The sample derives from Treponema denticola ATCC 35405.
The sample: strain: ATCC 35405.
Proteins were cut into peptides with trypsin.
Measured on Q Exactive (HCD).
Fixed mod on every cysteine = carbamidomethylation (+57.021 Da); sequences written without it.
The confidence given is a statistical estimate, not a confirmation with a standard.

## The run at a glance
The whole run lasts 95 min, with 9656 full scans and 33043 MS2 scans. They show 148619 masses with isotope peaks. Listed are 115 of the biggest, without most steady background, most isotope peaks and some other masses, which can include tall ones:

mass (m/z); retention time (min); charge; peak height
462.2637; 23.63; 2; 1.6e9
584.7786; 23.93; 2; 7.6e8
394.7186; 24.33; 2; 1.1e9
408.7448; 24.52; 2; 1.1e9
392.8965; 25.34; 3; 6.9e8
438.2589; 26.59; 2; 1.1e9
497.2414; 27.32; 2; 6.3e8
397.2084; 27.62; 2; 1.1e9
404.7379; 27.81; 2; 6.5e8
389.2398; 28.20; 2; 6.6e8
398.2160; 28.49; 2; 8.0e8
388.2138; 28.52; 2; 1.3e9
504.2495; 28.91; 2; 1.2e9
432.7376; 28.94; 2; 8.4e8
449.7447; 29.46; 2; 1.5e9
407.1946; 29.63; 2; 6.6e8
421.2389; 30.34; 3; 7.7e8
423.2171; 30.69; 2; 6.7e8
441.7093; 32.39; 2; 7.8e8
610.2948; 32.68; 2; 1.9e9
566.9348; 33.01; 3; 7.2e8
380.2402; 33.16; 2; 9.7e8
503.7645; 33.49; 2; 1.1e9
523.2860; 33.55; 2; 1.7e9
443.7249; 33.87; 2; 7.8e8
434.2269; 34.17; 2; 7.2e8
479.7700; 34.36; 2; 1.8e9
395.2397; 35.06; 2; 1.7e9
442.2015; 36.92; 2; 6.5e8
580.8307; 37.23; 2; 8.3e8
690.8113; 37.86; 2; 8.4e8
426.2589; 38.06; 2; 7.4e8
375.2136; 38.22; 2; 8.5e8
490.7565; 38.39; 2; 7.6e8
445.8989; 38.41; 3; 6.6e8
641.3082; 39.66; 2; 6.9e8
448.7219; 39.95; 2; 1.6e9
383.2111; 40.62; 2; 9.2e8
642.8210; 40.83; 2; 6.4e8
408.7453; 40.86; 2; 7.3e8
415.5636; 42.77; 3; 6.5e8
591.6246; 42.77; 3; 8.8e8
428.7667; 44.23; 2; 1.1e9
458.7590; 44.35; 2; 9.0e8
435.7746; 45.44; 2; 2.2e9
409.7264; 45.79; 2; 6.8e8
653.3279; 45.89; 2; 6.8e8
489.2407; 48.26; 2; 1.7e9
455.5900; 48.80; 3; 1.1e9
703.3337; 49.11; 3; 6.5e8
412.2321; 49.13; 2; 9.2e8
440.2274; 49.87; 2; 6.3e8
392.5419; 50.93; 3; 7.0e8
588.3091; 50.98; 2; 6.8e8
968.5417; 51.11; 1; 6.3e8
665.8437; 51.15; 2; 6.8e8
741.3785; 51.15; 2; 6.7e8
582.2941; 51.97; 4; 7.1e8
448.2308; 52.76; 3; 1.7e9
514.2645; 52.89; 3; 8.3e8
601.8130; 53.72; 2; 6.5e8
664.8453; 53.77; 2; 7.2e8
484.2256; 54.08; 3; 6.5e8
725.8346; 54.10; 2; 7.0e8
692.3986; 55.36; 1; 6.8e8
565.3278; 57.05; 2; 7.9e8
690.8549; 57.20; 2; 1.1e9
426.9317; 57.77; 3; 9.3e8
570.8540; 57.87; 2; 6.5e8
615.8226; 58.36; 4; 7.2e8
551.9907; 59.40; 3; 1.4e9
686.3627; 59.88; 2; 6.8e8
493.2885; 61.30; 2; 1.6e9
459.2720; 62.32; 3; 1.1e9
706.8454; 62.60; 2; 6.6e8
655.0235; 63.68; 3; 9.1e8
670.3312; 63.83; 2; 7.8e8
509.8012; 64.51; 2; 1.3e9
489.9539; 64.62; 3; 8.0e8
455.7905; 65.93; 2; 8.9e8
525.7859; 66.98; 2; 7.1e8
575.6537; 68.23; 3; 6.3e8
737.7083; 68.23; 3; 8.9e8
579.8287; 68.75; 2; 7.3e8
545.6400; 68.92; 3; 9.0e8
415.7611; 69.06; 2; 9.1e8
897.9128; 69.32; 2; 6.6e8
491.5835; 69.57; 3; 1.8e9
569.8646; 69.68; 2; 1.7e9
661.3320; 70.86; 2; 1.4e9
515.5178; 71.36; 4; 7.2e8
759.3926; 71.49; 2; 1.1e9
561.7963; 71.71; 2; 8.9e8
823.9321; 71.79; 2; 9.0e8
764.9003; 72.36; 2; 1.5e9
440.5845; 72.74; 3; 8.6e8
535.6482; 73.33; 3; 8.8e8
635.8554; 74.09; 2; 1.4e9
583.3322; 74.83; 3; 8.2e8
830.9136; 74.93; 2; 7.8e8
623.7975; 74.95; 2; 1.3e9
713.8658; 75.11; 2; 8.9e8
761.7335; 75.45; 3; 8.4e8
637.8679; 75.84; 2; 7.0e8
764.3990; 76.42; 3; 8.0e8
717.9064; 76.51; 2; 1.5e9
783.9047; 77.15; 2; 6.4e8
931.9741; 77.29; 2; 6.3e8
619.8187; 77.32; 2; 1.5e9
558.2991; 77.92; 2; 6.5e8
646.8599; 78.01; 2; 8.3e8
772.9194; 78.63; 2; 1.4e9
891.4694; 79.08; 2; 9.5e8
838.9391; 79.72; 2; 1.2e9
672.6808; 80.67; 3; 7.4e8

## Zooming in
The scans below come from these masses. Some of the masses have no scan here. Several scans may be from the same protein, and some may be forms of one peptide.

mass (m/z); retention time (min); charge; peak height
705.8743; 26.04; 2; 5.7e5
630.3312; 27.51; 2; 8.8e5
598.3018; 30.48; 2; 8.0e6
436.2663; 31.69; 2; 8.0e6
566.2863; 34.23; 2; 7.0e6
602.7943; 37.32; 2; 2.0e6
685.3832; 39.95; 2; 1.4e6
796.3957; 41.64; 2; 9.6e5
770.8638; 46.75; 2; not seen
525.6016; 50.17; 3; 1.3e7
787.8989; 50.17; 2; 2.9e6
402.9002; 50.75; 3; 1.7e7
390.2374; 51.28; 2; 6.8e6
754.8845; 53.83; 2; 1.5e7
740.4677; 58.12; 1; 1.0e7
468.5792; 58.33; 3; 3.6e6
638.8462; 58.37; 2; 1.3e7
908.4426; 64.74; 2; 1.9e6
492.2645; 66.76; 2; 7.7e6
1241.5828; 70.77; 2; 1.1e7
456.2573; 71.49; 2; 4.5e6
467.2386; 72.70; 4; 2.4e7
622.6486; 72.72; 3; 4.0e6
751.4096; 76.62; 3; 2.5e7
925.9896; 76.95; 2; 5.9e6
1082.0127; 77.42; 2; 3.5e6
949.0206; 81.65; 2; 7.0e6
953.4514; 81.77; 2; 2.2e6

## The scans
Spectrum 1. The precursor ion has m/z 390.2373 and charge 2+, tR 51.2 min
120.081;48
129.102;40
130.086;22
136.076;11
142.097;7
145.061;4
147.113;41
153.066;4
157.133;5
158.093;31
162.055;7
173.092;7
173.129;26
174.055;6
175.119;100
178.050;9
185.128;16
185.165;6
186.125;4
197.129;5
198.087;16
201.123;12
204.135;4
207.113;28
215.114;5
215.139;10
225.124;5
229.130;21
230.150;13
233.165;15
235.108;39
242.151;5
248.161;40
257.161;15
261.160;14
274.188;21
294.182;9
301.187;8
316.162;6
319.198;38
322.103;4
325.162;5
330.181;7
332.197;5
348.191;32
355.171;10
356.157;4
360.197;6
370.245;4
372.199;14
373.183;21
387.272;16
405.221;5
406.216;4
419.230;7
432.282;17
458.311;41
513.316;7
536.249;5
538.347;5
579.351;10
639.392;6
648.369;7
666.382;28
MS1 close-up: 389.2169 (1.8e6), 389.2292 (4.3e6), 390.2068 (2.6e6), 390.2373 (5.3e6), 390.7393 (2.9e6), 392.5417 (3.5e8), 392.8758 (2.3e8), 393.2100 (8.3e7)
Fragment annotation: 120.081 Imm-F; 129.102 y1-H2O; 130.086 y1-NH3; 147.113 y1; 173.129 a2; 201.123 b2; 230.150 y2-H2O; 248.161 y2; 301.187 y3-H2O; 319.198 y3; 330.181 b3-H2O; 332.197 FLA internal; 348.191 b3; 419.230 SFLA internal; 432.282 y4; 579.351 y5; 648.369 y6-H2O; 666.382 y6
Ranking:
1) ISFLATK (firm)
Source protein: TPR domain protein (TDE_1220, Q73ND5)

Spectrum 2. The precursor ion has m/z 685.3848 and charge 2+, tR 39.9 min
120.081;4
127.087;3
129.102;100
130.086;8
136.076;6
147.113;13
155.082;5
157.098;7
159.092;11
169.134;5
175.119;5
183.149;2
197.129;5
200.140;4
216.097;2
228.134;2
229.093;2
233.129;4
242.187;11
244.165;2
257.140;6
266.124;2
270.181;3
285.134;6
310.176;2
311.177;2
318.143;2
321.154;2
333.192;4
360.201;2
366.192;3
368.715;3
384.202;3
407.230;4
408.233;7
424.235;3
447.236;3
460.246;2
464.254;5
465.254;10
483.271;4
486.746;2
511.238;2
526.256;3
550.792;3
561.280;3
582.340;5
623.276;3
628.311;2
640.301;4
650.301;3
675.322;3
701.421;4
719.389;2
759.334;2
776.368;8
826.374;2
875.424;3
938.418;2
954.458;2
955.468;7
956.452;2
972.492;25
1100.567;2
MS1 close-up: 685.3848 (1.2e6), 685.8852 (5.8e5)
Fragment annotation: 129.102 a2; 130.086 y1-NH3; 147.113 y1; 157.098 b2; 159.092 Imm-W; 169.134 PV-CO internal; 197.129 PV internal; 216.097 TN internal; 229.093 NN internal; 242.187 a3; 270.181 b3; 333.192 y2; 447.236 y3; 486.746 y8^2; 550.792 y9^2; 561.280 y4; 640.301 PVTNNN internal; 675.322 y5; 759.334 y6-NH3; 776.368 y6; 875.424 y7; 955.468 y8-NH3; 972.492 y8; 1100.567 y9
Ranking:
1) GVIKPVTNNNWK (firm)
Source protein: Phosphatase/nucleotidase (TDE_0870, Q73PC9)

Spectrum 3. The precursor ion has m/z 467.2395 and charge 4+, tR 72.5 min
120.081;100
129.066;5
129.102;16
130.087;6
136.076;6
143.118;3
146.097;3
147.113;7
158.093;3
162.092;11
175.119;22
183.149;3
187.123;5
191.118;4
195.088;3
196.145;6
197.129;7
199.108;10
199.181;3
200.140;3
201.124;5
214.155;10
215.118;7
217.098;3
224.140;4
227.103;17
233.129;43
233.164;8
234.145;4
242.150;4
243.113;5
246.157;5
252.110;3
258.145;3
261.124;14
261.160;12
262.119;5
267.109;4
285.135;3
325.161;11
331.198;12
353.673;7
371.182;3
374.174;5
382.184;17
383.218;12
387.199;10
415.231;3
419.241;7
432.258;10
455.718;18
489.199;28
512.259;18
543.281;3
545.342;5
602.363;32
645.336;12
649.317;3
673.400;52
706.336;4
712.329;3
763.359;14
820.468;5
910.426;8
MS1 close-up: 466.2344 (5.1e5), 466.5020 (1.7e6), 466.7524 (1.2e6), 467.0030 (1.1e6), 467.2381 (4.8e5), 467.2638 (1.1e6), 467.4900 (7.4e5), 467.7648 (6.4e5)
Fragment annotation: 120.081 Imm-F; 158.093 y1-NH3; 175.119 y1; 214.155 a2; 224.140 b2-H2O; 242.150 b2; 246.157 y2; 252.110 GGH internal; 262.119 FGG internal; 325.161 y5^2; 353.673 y6^2; 374.174 PEF internal; 382.184 y7^2; 383.218 y3; 455.718 y8^2; 489.199 PEFD internal; 512.259 y4; 649.317 y5; 706.336 y6; 712.329 b6-H2O; 763.359 y7; 910.426 y8
Ranking:
1) QIPEFDIIFGGHEHAR (firm)
Source protein: Phosphatase/nucleotidase (TDE_0870, Q73PC9)

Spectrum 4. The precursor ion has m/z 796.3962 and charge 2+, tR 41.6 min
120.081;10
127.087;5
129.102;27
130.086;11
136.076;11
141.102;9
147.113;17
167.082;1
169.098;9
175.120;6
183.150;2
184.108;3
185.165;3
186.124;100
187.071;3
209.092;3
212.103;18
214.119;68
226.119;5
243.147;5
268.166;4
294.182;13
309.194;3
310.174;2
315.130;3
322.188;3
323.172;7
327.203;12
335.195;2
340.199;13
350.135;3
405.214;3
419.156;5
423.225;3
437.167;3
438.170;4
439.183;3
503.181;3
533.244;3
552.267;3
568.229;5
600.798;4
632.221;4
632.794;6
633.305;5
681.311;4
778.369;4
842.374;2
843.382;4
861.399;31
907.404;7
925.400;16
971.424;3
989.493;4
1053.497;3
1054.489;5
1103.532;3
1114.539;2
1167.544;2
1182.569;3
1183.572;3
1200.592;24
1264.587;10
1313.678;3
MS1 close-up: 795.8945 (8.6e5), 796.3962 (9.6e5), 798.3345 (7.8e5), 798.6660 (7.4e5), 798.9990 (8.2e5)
Fragment annotation: 120.081 Imm-F; 129.102 y1-H2O; 130.086 y1-NH3; 147.113 y1; 184.108 PN-CO internal; 186.124 a2; 212.103 PN internal; 214.119 b2; 243.147 NK internal; 294.182 y2; 309.194 b3-H2O; 310.174 b3-NH3; 327.203 b3; 340.199 PNK internal; 405.214 y3-H2O; 423.225 y3; 503.181 PM(ox)EE internal; 552.267 y4; 600.798 y10-CH4SO^2; 632.221 PM(ox)EEE internal; 632.794 y10^2; 681.311 y5; 861.399 y7-CH4SO; 925.400 y7; 989.493 y8-CH4SO; 1053.497 y8; 1103.532 y9-CH4SO; 1167.544 y9; 1200.592 y10-CH4SO; 1264.587 y10; 1313.678 y11-CH4SO
Ranking:
1) NVLPNKPM(ox)EEEFK selected as M+1 (firm)
Source protein: Phosphatase/nucleotidase (TDE_0870, Q73PC9)

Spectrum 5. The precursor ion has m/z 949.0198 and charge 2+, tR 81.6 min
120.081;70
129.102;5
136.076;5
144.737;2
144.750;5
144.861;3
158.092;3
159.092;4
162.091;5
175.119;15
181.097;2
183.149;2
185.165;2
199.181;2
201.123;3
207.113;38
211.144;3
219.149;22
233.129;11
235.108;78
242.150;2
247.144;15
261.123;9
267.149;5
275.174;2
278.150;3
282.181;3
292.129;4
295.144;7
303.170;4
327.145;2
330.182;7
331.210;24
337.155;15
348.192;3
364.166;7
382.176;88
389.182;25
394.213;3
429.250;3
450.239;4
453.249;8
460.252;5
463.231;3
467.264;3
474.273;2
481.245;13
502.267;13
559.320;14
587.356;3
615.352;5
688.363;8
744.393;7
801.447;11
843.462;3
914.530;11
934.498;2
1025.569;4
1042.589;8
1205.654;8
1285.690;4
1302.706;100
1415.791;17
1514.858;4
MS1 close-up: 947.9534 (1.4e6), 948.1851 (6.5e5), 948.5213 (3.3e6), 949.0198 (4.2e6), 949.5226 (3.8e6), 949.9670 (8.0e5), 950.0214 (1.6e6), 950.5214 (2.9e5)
Fragment annotation: 120.081 Imm-F; 136.076 Imm-Y; 158.092 y1-NH3; 175.119 y1; 183.149 LP-CO internal; 207.113 a2; 211.144 LP internal; 219.149 FV-CO internal; 233.129 PY-CO internal; 235.108 b2; 242.150 QL internal; 247.144 FV internal; 261.123 PY internal; 267.149 FF-CO internal; 292.129 YQ internal; 295.144 FF internal; 331.210 y3; 364.166 b3-H2O; 382.176 b3; 389.182 PYQ internal; 394.213 FFV internal; 453.249 a4; 460.252 y4; 463.231 b4-H2O; 481.245 b4; 502.267 LPYQ internal; 559.320 y5; 615.352 PYQLL internal; 688.363 y6; 744.393 PYQLLE internal; 801.447 y7; 914.530 y8; 1025.569 y9-NH3; 1042.589 y9; 1205.654 y10; 1285.690 y11-NH3; 1302.706 y11; 1415.791 y12; 1514.858 y13
Ranking:
1) SFFVLPYQLLEVEGVR selected as M+1 (firm)
Source protein: Phosphatase/nucleotidase (TDE_0870, Q73PC9)

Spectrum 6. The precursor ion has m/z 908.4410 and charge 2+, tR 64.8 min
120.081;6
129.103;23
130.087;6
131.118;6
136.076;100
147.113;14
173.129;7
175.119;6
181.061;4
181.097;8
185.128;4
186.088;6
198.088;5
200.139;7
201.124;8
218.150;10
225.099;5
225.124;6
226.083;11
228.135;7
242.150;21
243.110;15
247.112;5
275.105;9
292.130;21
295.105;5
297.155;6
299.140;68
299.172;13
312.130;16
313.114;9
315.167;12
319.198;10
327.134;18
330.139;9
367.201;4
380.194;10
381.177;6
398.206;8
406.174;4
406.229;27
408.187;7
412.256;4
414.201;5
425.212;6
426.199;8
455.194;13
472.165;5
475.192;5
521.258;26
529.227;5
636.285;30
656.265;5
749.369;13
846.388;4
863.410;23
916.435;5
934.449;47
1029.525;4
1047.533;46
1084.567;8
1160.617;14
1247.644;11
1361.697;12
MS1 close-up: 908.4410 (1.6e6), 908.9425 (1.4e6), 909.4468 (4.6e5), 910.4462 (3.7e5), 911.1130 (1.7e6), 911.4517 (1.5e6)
Fragment annotation: 129.103 y1-H2O; 130.087 y1-NH3; 136.076 Imm-Y; 147.113 y1; 185.128 IA internal; 186.088 AN internal; 200.139 y2-H2O; 201.124 y2-NH3; 218.150 y2; 228.135 NI internal; 243.110 QN internal; 292.130 YQ internal; 297.155 NSI-H2O internal; 299.140 a2; 299.172 IAN internal; 312.130 QNS-H2O internal; 315.167 NSI internal; 319.198 y3; 327.134 b2; 330.139 QNS internal; 406.174 YQN internal; 406.229 y4; 412.256 IIAN internal; 414.201 ANID internal; 455.194 b3; 521.258 y5; 636.285 y6; 656.265 b5; 749.369 y7; 846.388 y8-NH3; 863.410 y8; 916.435 y9-H2O; 934.449 y9; 1029.525 y10-H2O; 1047.533 y10; 1160.617 y11; 1247.644 y12; 1361.697 y13
Ranking:
1) YYQNSIIANIDDSTAK (firm)
Source protein: TPR domain protein (TDE_1220, Q73ND5)

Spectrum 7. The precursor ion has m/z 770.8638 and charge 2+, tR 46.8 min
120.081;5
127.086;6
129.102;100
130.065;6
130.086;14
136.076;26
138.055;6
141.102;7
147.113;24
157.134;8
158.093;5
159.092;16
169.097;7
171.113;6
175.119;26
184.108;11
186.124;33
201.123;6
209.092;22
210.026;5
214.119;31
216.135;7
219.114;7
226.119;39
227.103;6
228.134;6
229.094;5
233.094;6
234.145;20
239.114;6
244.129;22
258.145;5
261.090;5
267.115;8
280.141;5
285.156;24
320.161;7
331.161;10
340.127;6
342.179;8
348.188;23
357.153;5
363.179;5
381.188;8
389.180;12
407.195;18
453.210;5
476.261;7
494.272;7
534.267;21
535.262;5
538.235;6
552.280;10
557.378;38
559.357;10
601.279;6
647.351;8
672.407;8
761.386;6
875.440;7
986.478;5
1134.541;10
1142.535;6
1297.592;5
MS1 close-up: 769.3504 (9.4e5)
Fragment annotation: 129.102 y1-H2O; 130.086 y1-NH3; 136.076 Imm-Y; 147.113 y1; 159.092 Imm-W; 216.135 a2; 226.119 b2-H2O; 227.103 b2-NH3; 234.145 y2; 244.129 b2; 331.161 y3-NH3; 342.179 NNL internal; 348.188 y3; 357.153 QNN internal; 389.180 b3-H2O; 407.195 b3; 534.267 y4; 538.235 b4; 647.351 y5; 761.386 y6; 875.440 y7; 986.478 y8-NH3; 1134.541 y9; 1297.592 y10
Ranking:
1) DKYMQNNLWNSK (firm)
Source protein: TPR domain protein (TDE_1220, Q73ND5)

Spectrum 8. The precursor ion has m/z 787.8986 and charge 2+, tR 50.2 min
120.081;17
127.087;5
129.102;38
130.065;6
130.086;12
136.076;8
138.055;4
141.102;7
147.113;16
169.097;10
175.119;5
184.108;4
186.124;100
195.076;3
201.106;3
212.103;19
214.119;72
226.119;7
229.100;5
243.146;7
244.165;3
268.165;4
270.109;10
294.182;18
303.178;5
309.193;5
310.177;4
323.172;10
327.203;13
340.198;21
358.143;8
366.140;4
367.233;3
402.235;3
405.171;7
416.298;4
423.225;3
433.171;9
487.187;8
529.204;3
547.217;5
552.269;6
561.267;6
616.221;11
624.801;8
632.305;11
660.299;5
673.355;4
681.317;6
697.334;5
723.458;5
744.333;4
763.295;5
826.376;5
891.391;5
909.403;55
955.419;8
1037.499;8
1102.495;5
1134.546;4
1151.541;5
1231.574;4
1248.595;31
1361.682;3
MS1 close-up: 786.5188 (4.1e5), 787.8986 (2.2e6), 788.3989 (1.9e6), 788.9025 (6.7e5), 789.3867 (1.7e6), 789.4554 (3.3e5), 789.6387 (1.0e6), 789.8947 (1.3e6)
Fragment annotation: 120.081 Imm-F; 129.102 y1-H2O; 130.086 y1-NH3; 147.113 y1; 184.108 PN-CO internal; 186.124 a2; 201.106 PM-CO internal; 212.103 PN internal; 214.119 b2; 229.100 PM internal; 243.146 NK internal; 294.182 y2; 309.193 b3-H2O; 310.177 b3-NH3; 327.203 b3; 340.198 PNK internal; 358.143 PME internal; 423.225 y3; 487.187 PMEE internal; 552.269 y4; 624.801 y10^2; 632.305 b11-H2O^2; 681.317 y5; 697.334 PNKPME internal; 763.295 PMEEEF internal; 891.391 y7-H2O; 909.403 y7; 1037.499 y8; 1151.541 y9; 1231.574 y10-NH3; 1248.595 y10; 1361.682 y11
Ranking:
1) NVLPNKPMEEEFK (firm)
Source protein: Phosphatase/nucleotidase (TDE_0870, Q73PC9)

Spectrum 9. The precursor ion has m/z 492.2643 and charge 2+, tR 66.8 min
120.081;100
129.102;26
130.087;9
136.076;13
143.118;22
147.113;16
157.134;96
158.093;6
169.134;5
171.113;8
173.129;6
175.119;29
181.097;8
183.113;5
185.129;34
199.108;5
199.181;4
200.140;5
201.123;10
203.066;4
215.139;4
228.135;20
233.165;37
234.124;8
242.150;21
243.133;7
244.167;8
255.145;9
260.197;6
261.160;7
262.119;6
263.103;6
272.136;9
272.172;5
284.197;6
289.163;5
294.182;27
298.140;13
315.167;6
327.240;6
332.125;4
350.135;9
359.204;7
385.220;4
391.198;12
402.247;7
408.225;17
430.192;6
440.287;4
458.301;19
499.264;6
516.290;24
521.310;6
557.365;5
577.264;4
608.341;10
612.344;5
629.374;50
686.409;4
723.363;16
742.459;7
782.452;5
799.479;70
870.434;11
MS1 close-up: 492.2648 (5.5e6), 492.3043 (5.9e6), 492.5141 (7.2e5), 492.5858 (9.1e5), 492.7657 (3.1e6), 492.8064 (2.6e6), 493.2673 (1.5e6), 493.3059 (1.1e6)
Fragment annotation: 120.081 Imm-F; 129.102 y1-H2O; 130.087 y1-NH3; 147.113 y1; 233.165 a2; 261.160 b2; 294.182 y2; 315.167 SLN internal; 332.125 FDS-H2O internal; 350.135 FDS internal; 391.198 y3-NH3; 408.225 y3; 430.192 DSLN internal; 521.310 y4; 608.341 y5; 723.363 y6; 870.434 y7
Ranking:
1) IFDSLNFK (firm)
Source protein: TPR domain protein (TDE_1220, Q73ND5)

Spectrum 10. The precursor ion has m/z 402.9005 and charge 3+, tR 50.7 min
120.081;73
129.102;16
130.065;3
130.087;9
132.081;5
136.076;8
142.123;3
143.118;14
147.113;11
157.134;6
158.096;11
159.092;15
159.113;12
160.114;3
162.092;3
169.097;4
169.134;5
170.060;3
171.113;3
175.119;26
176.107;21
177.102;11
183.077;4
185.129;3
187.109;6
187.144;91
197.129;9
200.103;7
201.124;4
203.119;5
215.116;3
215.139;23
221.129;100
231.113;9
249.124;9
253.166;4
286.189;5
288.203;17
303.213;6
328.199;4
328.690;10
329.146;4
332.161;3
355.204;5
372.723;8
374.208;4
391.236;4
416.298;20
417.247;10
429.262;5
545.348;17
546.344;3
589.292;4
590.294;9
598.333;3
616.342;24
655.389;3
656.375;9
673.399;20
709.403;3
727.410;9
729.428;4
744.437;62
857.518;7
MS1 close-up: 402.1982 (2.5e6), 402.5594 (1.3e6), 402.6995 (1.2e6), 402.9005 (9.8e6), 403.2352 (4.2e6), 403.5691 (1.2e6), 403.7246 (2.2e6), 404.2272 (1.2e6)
Fragment annotation: 120.081 Imm-F; 129.102 y1-H2O; 130.087 y1-NH3; 147.113 y1; 157.134 LA-CO internal; 185.129 LA internal; 187.144 TL-CO internal; 197.129 TL-H2O internal; 200.103 AQ internal; 215.139 TL internal; 221.129 a2; 231.113 b2-H2O; 249.124 b2; 286.189 y2-NH3; 303.213 y2; 328.199 y5-H2O^2; 328.690 y5-NH3^2; 329.146 AQE internal; 332.161 b3-H2O; 372.723 y6^2; 416.298 y3; 429.262 y7^2; 545.348 y4; 655.389 y5-H2O; 656.375 y5-NH3; 673.399 y5; 727.410 y6-NH3; 744.437 y6; 857.518 y7
Ranking:
1) TFTLAQELRK (firm)
Source protein: Phosphatase/nucleotidase (TDE_0870, Q73PC9)

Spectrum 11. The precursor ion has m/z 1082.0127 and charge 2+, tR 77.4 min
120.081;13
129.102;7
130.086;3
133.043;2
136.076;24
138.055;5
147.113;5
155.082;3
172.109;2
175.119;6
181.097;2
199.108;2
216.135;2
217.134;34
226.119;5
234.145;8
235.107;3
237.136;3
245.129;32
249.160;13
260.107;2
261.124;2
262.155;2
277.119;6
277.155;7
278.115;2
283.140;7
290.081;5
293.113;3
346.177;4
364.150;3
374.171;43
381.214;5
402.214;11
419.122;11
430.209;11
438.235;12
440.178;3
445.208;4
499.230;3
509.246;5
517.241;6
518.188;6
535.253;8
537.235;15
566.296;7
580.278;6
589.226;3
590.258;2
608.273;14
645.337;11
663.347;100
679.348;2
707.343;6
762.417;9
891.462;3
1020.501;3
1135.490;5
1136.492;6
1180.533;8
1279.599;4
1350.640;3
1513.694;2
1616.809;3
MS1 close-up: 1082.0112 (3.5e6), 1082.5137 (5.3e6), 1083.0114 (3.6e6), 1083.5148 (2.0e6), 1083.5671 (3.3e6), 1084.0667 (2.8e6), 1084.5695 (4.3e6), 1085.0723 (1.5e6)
Fragment annotation: 120.081 Imm-F; 129.102 y1-H2O; 130.086 y1-NH3; 133.043 Imm-C(cam); 136.076 Imm-Y; 147.113 y1; 155.082 PG internal; 216.135 y2-H2O; 217.134 PF-CO internal; 226.119 PGA internal; 234.145 y2; 235.107 YA internal; 245.129 PF internal; 249.160 a2; 260.107 VC internal; 261.124 YP internal; 277.119 FE internal; 277.155 b2; 283.140 PGAG internal; 290.081 CE internal; 293.113 EY internal; 364.150 EYA internal; 374.171 PFE internal; 381.214 y3; 419.122 CEE internal; 430.209 PGAGF internal; 438.235 y4; 517.241 PGAGFS internal; 537.235 YPFE internal; 566.296 y6; 608.273 PFEYA internal; 645.337 y7-H2O; 663.347 y7; 707.343 PFEYAV internal; 762.417 y8; 891.462 y9; 1020.501 y10; 1180.533 y11; 1279.599 y12; 1350.640 y13; 1513.694 y14
Ranking:
1) LYPFEYAVCEEVPGAGFSK (firm)
Source protein: Phosphatase/nucleotidase (TDE_0870, Q73PC9)

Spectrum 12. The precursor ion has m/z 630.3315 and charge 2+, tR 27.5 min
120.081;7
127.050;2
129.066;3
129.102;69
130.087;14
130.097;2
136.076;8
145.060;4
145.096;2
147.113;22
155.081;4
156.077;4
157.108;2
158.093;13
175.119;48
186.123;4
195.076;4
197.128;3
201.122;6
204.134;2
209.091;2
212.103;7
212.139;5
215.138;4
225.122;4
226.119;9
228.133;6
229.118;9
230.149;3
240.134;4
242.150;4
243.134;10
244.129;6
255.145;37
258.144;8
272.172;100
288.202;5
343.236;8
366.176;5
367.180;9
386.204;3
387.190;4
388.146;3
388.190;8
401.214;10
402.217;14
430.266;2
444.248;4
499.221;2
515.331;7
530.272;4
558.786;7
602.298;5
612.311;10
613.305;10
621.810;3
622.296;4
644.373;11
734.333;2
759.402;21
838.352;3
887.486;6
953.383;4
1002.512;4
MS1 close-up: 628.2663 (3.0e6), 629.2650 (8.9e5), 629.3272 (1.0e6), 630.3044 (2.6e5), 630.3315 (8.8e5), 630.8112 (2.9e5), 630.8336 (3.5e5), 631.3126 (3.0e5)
Fragment annotation: 129.102 y1-H2O; 130.087 y1-NH3; 147.113 y1; 186.123 b2; 258.144 y2-H2O; 621.810 p-NH3^2; 734.333 y7
Ranking:
1) KGILNANSDAEK (good)
Source protein: TPR domain protein (TDE_1220, Q73ND5)

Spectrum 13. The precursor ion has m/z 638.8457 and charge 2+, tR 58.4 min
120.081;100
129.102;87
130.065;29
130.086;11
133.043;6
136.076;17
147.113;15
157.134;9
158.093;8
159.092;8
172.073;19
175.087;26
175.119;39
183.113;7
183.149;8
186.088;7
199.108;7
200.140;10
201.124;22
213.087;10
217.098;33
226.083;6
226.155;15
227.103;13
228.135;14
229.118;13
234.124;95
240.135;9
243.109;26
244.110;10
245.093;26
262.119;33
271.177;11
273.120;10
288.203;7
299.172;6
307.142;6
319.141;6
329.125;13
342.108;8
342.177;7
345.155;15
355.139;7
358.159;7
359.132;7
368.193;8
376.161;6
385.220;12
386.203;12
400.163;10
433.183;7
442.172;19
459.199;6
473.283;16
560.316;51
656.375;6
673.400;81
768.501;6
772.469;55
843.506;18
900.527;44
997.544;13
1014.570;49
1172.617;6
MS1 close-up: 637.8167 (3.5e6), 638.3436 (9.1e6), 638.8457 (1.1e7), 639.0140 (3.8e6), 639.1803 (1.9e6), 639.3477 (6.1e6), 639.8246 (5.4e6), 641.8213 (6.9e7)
Fragment annotation: 120.081 Imm-F; 158.093 y1-NH3; 172.073 NG internal; 175.119 y1; 183.113 LS-H2O internal; 186.088 AN internal; 200.140 NI-CO internal; 201.124 LS internal; 228.135 NI internal; 234.124 a2; 243.109 NGA internal; 244.110 b2-H2O; 245.093 b2-NH3; 262.119 b2; 271.177 y2-NH3; 273.120 SAN internal; 288.203 y2; 299.172 ANI internal; 319.141 FNG internal; 342.177 NGAV internal; 359.132 b3-NH3; 376.161 b3; 385.220 y3-NH3; 386.203 LSAN internal; 433.183 b4; 473.283 y4; 560.316 y5; 656.375 y6-NH3; 673.400 y6; 772.469 y7; 843.506 y8; 900.527 y9; 997.544 y10-NH3; 1014.570 y10
Ranking:
1) NFNGAVLSANIR selected as M+1 (firm)
Source protein: Phosphatase/nucleotidase (TDE_0870, Q73PC9)

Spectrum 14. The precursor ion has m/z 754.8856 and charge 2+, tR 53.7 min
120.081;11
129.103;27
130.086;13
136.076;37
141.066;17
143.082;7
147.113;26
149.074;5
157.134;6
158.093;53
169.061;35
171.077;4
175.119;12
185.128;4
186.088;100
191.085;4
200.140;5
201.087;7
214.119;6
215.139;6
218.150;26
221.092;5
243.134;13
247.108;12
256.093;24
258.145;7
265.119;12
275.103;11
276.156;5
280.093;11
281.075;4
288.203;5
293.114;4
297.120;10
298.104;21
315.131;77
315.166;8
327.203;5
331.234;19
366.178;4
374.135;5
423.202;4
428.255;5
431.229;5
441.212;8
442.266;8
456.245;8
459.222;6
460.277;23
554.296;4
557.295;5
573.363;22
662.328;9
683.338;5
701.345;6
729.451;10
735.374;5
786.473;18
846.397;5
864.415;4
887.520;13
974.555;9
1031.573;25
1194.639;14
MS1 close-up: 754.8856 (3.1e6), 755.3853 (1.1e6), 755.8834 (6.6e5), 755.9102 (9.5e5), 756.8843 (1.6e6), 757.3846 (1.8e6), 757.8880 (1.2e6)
Fragment annotation: 129.103 y1-H2O; 130.086 y1-NH3; 136.076 Imm-Y; 147.113 y1; 157.134 IA-CO internal; 158.093 a2; 169.061 b2-NH3; 185.128 IA internal; 186.088 b2; 200.140 y2-H2O; 201.087 AE internal; 214.119 GGV internal; 215.139 IE-CO internal; 218.150 y2; 221.092 YG internal; 243.134 IE internal; 265.119 EY-CO internal; 275.103 EY-H2O internal; 293.114 EY internal; 297.120 b3-H2O; 298.104 b3-NH3; 315.131 b3; 315.166 TGGV internal; 327.203 GGVI internal; 331.234 y3; 442.266 y4-H2O; 460.277 y4; 573.363 y5; 729.451 y7; 786.473 y8; 887.520 y9; 974.555 y10; 1031.573 y11; 1194.639 y12
Ranking:
1) NAEYGSTGGVIEIAK (firm)
Source protein: Phosphatase/nucleotidase (TDE_0870, Q73PC9)

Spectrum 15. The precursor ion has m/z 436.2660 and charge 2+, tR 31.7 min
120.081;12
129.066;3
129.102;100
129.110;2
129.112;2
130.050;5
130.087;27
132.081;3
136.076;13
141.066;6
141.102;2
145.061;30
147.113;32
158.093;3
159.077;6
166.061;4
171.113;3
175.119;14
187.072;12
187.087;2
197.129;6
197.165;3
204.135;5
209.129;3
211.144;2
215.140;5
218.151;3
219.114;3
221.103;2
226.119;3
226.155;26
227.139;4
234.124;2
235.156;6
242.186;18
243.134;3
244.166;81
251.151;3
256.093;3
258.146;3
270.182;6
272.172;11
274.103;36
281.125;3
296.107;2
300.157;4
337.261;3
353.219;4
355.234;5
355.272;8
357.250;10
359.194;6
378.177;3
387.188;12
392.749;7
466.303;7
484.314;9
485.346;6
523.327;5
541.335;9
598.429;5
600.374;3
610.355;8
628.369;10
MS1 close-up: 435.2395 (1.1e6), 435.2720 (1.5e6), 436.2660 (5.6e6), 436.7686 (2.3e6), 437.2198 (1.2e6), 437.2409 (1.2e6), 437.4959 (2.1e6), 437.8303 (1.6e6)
Fragment annotation: 129.102 y1-H2O; 130.087 y1-NH3; 145.061 b2; 147.113 y1; 159.077 GE-CO internal; 187.072 GE internal; 211.144 IP internal; 215.140 EI-CO internal; 226.155 y2-H2O; 227.139 y2-NH3; 242.186 IK internal; 243.134 EI internal; 244.166 y2; 256.093 b3-H2O; 258.146 b5^2; 274.103 b3; 300.157 GEI internal; 355.234 y6-H2O^2; 355.272 IKI internal; 357.250 y3; 359.194 a4; 387.188 b4; 392.749 y7^2; 484.314 EIKI internal; 485.346 y4; 598.429 y5; 600.374 a6; 610.355 b6-H2O; 628.369 b6
Ranking:
1) SGEIKIPK (firm)
Source protein: Phosphatase/nucleotidase (TDE_0870, Q73PC9)

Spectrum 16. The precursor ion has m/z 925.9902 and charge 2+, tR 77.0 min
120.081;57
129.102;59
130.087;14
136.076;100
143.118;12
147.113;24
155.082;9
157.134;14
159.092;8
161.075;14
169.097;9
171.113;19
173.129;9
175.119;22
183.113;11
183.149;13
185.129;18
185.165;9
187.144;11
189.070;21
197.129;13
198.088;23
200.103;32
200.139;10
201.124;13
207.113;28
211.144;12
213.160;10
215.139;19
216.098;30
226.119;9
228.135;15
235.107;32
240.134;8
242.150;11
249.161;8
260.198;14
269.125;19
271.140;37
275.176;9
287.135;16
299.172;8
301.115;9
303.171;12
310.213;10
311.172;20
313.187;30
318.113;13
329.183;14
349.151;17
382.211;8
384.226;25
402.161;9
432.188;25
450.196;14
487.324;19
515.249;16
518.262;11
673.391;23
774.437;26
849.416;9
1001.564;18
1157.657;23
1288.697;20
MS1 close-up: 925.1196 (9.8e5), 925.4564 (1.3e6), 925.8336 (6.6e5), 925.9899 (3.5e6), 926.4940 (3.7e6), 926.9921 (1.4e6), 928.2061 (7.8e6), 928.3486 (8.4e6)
Fragment annotation: 129.102 y1-H2O; 130.087 y1-NH3; 136.076 Imm-Y; 147.113 y1; 207.113 a2; 235.107 b2; 260.198 y2; 269.125 ANT-H2O internal; 271.140 GVN internal; 287.135 ANT internal; 301.115 GEN internal; 311.172 NTL-H2O internal; 329.183 NTL internal; 349.151 b3; 384.226 GVNI internal; 402.161 TGEN internal; 432.188 b4-H2O; 450.196 b4; 487.324 y4; 673.391 y6; 774.437 y7; 1001.564 y9; 1157.657 y11; 1288.697 y12
Ranking:
1) YANTLMGVNITGENLLK (firm)
Source protein: Phosphatase/nucleotidase (TDE_0870, Q73PC9)

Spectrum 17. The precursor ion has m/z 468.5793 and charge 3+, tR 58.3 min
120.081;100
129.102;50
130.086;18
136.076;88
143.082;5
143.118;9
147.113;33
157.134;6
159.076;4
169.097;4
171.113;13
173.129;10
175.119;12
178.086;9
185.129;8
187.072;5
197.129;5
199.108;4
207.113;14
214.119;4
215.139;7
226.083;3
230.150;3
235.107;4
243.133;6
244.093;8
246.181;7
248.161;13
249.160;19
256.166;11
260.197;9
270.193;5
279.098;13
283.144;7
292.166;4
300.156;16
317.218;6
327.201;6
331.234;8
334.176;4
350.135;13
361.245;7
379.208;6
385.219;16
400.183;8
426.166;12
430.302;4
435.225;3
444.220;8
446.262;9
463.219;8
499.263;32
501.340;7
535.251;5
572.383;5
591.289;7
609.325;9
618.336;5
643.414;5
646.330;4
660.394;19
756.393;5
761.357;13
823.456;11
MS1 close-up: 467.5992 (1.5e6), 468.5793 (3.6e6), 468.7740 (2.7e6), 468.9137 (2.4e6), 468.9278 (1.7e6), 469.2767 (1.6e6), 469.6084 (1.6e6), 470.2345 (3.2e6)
Fragment annotation: 120.081 Imm-F; 129.102 y1-H2O; 130.086 y1-NH3; 136.076 Imm-Y; 147.113 y1; 260.197 y2; 292.166 b2; 300.156 DAL internal; 331.234 y3; 350.135 YDA internal; 426.166 FYD internal; 446.262 y4; 463.219 YDAL internal; 535.251 b4; 609.325 y5; 756.393 y6
Ranking:
1) YKNEIFYDALK (firm)
Source protein: TPR domain protein (TDE_1220, Q73ND5)
Looks chimeric with: RIDNFDAAALAVK/3 at m/z 468.59, with 246.181 y2; 270.193 b2; 317.218 y3; 385.219 b3; 430.302 y4; 499.263 b4; 501.340 y5; 643.414 y7; 646.330 b5; 761.357 b6

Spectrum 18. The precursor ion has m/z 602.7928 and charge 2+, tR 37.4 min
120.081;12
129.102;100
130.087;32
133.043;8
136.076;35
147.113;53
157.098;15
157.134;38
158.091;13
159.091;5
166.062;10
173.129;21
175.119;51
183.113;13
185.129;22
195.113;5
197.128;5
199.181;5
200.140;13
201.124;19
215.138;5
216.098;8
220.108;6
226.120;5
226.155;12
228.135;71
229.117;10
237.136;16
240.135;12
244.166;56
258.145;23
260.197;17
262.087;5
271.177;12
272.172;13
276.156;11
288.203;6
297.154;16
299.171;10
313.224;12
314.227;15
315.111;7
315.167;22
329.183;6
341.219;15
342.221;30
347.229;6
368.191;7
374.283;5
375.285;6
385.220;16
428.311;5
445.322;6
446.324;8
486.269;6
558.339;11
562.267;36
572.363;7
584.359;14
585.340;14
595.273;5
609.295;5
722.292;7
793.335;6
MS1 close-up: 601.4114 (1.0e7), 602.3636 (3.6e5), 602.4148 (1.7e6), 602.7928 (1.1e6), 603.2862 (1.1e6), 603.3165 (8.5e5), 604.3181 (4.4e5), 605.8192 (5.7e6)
Fragment annotation: 129.102 y1-H2O; 130.087 y1-NH3; 133.043 Imm-C(cam); 147.113 y1; 157.134 a2; 185.129 b2; 562.267 y5; 722.292 y6; 793.335 y7
Ranking:
1) AILNACPGCTK (firm)
Source protein: 2'-5' RNA ligase family protein (TDE_2637, Q73JD8)

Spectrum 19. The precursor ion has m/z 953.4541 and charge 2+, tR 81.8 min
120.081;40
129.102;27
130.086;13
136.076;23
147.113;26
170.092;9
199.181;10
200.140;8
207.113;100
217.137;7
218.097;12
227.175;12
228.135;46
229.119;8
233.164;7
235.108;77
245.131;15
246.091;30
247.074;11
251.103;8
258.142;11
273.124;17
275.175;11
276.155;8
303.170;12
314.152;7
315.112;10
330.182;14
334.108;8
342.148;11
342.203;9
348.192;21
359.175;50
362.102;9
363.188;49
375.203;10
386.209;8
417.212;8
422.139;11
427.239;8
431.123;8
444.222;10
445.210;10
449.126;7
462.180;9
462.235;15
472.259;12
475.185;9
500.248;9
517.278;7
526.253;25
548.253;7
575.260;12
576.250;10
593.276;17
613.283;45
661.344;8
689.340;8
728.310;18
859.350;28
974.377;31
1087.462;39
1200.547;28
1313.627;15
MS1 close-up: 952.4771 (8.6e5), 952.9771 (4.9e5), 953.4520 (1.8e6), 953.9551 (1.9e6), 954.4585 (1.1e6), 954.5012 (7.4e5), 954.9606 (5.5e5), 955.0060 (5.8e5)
Fragment annotation: 120.081 Imm-F; 129.102 y1-H2O; 130.086 y1-NH3; 136.076 Imm-Y; 147.113 y1; 199.181 LI-CO internal; 200.140 IN-CO internal; 207.113 a2; 217.137 ML-CO internal; 218.097 NM-CO internal; 227.175 LI internal; 228.135 IN internal; 229.119 LD internal; 235.108 b2; 245.131 ML internal; 246.091 NM internal; 247.074 DM internal; 251.103 SY internal; 258.142 y2-H2O; 276.155 y2; 330.182 b3-H2O; 334.108 MDS internal; 342.203 ILD internal; 348.192 b3; 359.175 INM internal; 362.102 DMD internal; 363.188 y3; 375.203 FIN internal; 444.222 b4-H2O; 445.210 b4-NH3; 462.235 b4; 472.259 INML internal; 475.185 LDMD internal; 526.253 y4; 575.260 b5-H2O; 576.250 b5-NH3; 593.276 b5; 613.283 y5; 689.340 b6-NH3; 728.310 y6; 859.350 y7; 974.377 y8; 1087.462 y9; 1200.547 y10; 1313.627 y11
Ranking:
1) SFINMLILDMDSYSEK (firm)
Source protein: HicB-like antitoxin of toxin-antitoxin system domain-containing protein (TDE_1837, Q73LM5)

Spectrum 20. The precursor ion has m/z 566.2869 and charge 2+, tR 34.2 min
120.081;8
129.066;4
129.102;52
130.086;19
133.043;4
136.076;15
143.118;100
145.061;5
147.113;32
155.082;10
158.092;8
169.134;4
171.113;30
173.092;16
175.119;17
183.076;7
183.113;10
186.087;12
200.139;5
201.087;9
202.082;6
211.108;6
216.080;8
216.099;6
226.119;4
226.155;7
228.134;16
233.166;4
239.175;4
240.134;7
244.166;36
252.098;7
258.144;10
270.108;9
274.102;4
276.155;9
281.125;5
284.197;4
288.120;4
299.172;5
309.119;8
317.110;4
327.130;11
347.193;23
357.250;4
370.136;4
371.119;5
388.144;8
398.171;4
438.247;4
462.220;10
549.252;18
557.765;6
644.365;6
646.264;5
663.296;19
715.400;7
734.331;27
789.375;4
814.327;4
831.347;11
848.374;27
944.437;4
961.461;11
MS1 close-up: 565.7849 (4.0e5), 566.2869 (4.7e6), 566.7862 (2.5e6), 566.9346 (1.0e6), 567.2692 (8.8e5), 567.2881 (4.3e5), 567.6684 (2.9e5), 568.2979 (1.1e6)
Fragment annotation: 129.102 y1-H2O; 130.086 y1-NH3; 143.118 a2; 147.113 y1; 158.092 NA-CO internal; 171.113 b2; 173.092 AE-CO internal; 183.076 AE-H2O internal; 186.087 NA internal; 200.139 LN-CO internal; 201.087 AE internal; 202.082 NS internal; 228.134 LN internal; 258.144 y2-H2O; 274.102 SDA internal; 276.155 y2; 284.197 b3; 299.172 LNA internal; 317.110 NSD internal; 347.193 y3; 388.144 ANSD internal; 462.220 y4; 549.252 y5; 646.264 y6-NH3; 663.296 y6; 734.331 y7; 831.347 y8-NH3; 848.374 y8; 944.437 y9-NH3; 961.461 y9
Ranking:
1) GILNANSDAEK (firm)
Source protein: TPR domain protein (TDE_1220, Q73ND5)

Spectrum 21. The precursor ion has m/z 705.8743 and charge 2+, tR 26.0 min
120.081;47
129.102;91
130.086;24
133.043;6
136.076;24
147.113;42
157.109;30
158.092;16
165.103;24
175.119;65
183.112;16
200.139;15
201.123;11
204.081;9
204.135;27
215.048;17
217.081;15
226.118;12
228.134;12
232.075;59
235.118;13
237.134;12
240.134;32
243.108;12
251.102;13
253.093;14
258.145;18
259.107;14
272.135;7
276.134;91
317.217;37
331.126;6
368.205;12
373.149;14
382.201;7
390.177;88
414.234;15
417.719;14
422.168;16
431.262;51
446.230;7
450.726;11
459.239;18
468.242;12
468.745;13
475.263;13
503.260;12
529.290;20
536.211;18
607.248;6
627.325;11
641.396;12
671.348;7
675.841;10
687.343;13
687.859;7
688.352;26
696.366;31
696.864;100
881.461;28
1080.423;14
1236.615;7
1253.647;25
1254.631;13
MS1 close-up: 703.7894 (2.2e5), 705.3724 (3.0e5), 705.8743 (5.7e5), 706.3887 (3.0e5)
Fragment annotation: 120.081 Imm-F; 157.109 y1-H2O; 158.092 y1-NH3; 175.119 y1; 237.134 b2-NH3; 272.135 y2-NH3; 382.201 b6^2; 417.719 b7^2; 459.239 b8-H2O^2; 468.242 b8^2; 468.745 b8^2 iso1; 475.263 y4; 529.290 b4; 627.325 y11^2; 696.366 p-H2O^2; 696.864 p-NH3^2; 881.461 y8; 1236.615 y11-NH3; 1253.647 y11
Ranking:
1) RPFQPHATVSNR selected as M+1 (firm)
Source protein: 2'-5' RNA ligase family protein (TDE_2637, Q73JD8)

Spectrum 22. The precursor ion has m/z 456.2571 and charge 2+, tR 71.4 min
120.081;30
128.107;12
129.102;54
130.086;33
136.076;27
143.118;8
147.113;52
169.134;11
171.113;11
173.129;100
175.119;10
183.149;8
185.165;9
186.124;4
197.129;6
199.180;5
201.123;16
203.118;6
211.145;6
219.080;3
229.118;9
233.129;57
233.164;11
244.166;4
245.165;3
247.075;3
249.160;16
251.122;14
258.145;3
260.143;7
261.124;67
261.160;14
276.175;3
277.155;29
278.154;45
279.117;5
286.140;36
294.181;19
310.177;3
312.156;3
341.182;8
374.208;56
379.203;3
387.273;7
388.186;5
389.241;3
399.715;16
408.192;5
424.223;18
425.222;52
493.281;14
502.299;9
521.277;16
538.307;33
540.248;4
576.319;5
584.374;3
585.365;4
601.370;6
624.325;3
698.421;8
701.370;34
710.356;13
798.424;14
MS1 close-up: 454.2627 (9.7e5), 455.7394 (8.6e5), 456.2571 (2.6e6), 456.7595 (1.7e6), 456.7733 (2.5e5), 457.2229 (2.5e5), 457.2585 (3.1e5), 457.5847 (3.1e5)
Fragment annotation: 120.081 Imm-F; 129.102 y1-H2O; 130.086 y1-NH3; 136.076 Imm-Y; 147.113 y1; 183.149 a2; 211.145 b2; 233.164 LF-CO internal; 249.160 YL-CO internal; 251.122 FM-CO internal; 260.143 y2-H2O; 261.124 y2-NH3; 261.160 LF internal; 277.155 YL internal; 278.154 y2; 279.117 FM internal; 374.208 b3; 399.715 y6^2; 408.192 y3-NH3; 424.223 YLF internal; 425.222 y3; 521.277 y4-NH3; 538.307 y4; 701.370 y5; 798.424 y6
Ranking:
1) IPYLFMK (firm)
Source protein: TPR domain protein (TDE_1220, Q73ND5)

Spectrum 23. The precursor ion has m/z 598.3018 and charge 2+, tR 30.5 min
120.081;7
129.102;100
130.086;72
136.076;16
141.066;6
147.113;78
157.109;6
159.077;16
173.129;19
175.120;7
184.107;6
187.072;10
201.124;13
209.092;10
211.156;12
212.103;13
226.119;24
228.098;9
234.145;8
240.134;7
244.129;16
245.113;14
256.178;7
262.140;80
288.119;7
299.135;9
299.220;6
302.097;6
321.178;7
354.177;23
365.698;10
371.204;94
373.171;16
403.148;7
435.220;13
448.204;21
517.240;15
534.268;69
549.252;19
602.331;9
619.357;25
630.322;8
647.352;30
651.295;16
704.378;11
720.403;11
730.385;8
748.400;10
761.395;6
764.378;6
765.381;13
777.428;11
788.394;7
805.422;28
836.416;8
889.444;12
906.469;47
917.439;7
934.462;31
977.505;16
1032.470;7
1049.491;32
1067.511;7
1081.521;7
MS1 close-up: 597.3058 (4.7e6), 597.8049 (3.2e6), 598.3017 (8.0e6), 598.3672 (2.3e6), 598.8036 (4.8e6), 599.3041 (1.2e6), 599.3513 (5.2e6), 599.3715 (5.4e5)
Fragment annotation: 129.102 y1-H2O; 130.086 y1-NH3; 136.076 Imm-Y; 141.066 TG-H2O internal; 147.113 y1; 159.077 TG internal; 187.072 GE internal; 244.129 y2-H2O; 245.113 y2-NH3; 256.178 b2; 262.140 y2; 288.119 TGE internal; 302.097 GED internal; 354.177 b3-NH3; 365.698 b6-H2O^2; 371.204 b3; 373.171 y3-H2O; 403.148 TGED internal; 448.204 y4; 517.240 b4-NH3; 534.268 b4; 549.252 y5; 619.357 a5; 630.322 b5-NH3; 647.352 b5; 720.403 a6; 730.385 b6-H2O; 748.400 b6; 777.428 a7; 788.394 b7-NH3; 805.422 b7; 906.469 a8; 917.439 b8-NH3; 934.462 b8; 1032.470 b9-NH3; 1049.491 b9
Ranking:
1) RVDYITGEDK (firm)
Source protein: Phosphatase/nucleotidase (TDE_0870, Q73PC9)
Looks chimeric with: LSGTALTDNSSK/2 at m/z 597.30, with 201.124 b2; 234.145 y2; 321.178 y3; 435.220 y4; 651.295 y6; 764.378 y7

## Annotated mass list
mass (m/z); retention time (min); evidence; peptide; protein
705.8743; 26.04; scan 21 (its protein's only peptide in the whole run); RPFQPHATVSNR selected as M+1; 2'-5' RNA ligase family protein (Q73JD8) (rests on one peptide)
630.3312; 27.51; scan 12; KGILNANSDAEK; TPR domain protein (Q73ND5)
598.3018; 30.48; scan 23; RVDYITGEDK; Phosphatase/nucleotidase (Q73PC9)
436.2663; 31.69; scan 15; SGEIKIPK; Phosphatase/nucleotidase (Q73PC9)
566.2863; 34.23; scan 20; GILNANSDAEK; TPR domain protein (Q73ND5)
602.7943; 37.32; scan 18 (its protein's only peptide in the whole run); AILNACPGCTK; 2'-5' RNA ligase family protein (Q73JD8) (rests on one peptide)
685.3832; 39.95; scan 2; GVIKPVTNNNWK; Phosphatase/nucleotidase (Q73PC9)
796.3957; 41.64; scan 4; NVLPNKPM(ox)EEEFK selected as M+1; Phosphatase/nucleotidase (Q73PC9)
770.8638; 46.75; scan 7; DKYMQNNLWNSK; TPR domain protein (Q73ND5)
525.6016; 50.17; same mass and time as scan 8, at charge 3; NVLPNKPMEEEFK; Phosphatase/nucleotidase (Q73PC9)
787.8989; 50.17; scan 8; NVLPNKPMEEEFK; Phosphatase/nucleotidase (Q73PC9)
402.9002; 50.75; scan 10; TFTLAQELRK; Phosphatase/nucleotidase (Q73PC9)
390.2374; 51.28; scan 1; ISFLATK; TPR domain protein (Q73ND5)
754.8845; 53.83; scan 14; NAEYGSTGGVIEIAK; Phosphatase/nucleotidase (Q73PC9)
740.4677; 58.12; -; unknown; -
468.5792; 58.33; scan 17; YKNEIFYDALK; TPR domain protein (Q73ND5)
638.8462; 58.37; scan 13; NFNGAVLSANIR selected as M+1; Phosphatase/nucleotidase (Q73PC9)
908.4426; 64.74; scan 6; YYQNSIIANIDDSTAK; TPR domain protein (Q73ND5)
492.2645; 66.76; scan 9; IFDSLNFK; TPR domain protein (Q73ND5)
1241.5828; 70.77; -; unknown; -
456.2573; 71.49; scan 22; IPYLFMK; TPR domain protein (Q73ND5)
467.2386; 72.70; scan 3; QIPEFDIIFGGHEHAR; Phosphatase/nucleotidase (Q73PC9)
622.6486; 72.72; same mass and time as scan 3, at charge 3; QIPEFDIIFGGHEHAR; Phosphatase/nucleotidase (Q73PC9)
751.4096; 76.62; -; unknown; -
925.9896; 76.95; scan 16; YANTLMGVNITGENLLK; Phosphatase/nucleotidase (Q73PC9)
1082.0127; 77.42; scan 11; LYPFEYAVCEEVPGAGFSK; Phosphatase/nucleotidase (Q73PC9)
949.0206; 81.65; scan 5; SFFVLPYQLLEVEGVR selected as M+1; Phosphatase/nucleotidase (Q73PC9)
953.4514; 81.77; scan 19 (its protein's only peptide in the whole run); SFINMLILDMDSYSEK; HicB-like antitoxin of toxin-antitoxin system domain-containing protein (Q73LM5) (rests on one peptide)

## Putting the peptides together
- Scans 1, 6, 7, 9, 12, 17, 20 and 22: 8 peptides of TPR domain protein (TDE_1220, Q73ND5). These scans cover residues 200-206, 383-402, 429-455, 557-563 and 788-799 of its 810 residues.
- Scans 2, 3, 4, 5, 8, 10, 11, 13, 14, 15, 16 and 23: 11 peptides of Phosphatase/nucleotidase (TDE_0870, Q73PC9). These scans cover residues 78-106, 168-179, 185-200, 257-287, 340-352, 376-385, 443-459, 576-587 and 607-614 of its 632 residues.
- Scans 18 and 21: 2 peptides of 2'-5' RNA ligase family protein (TDE_2637, Q73JD8). These scans cover residues 99-109 and 113-124 of its 174 residues.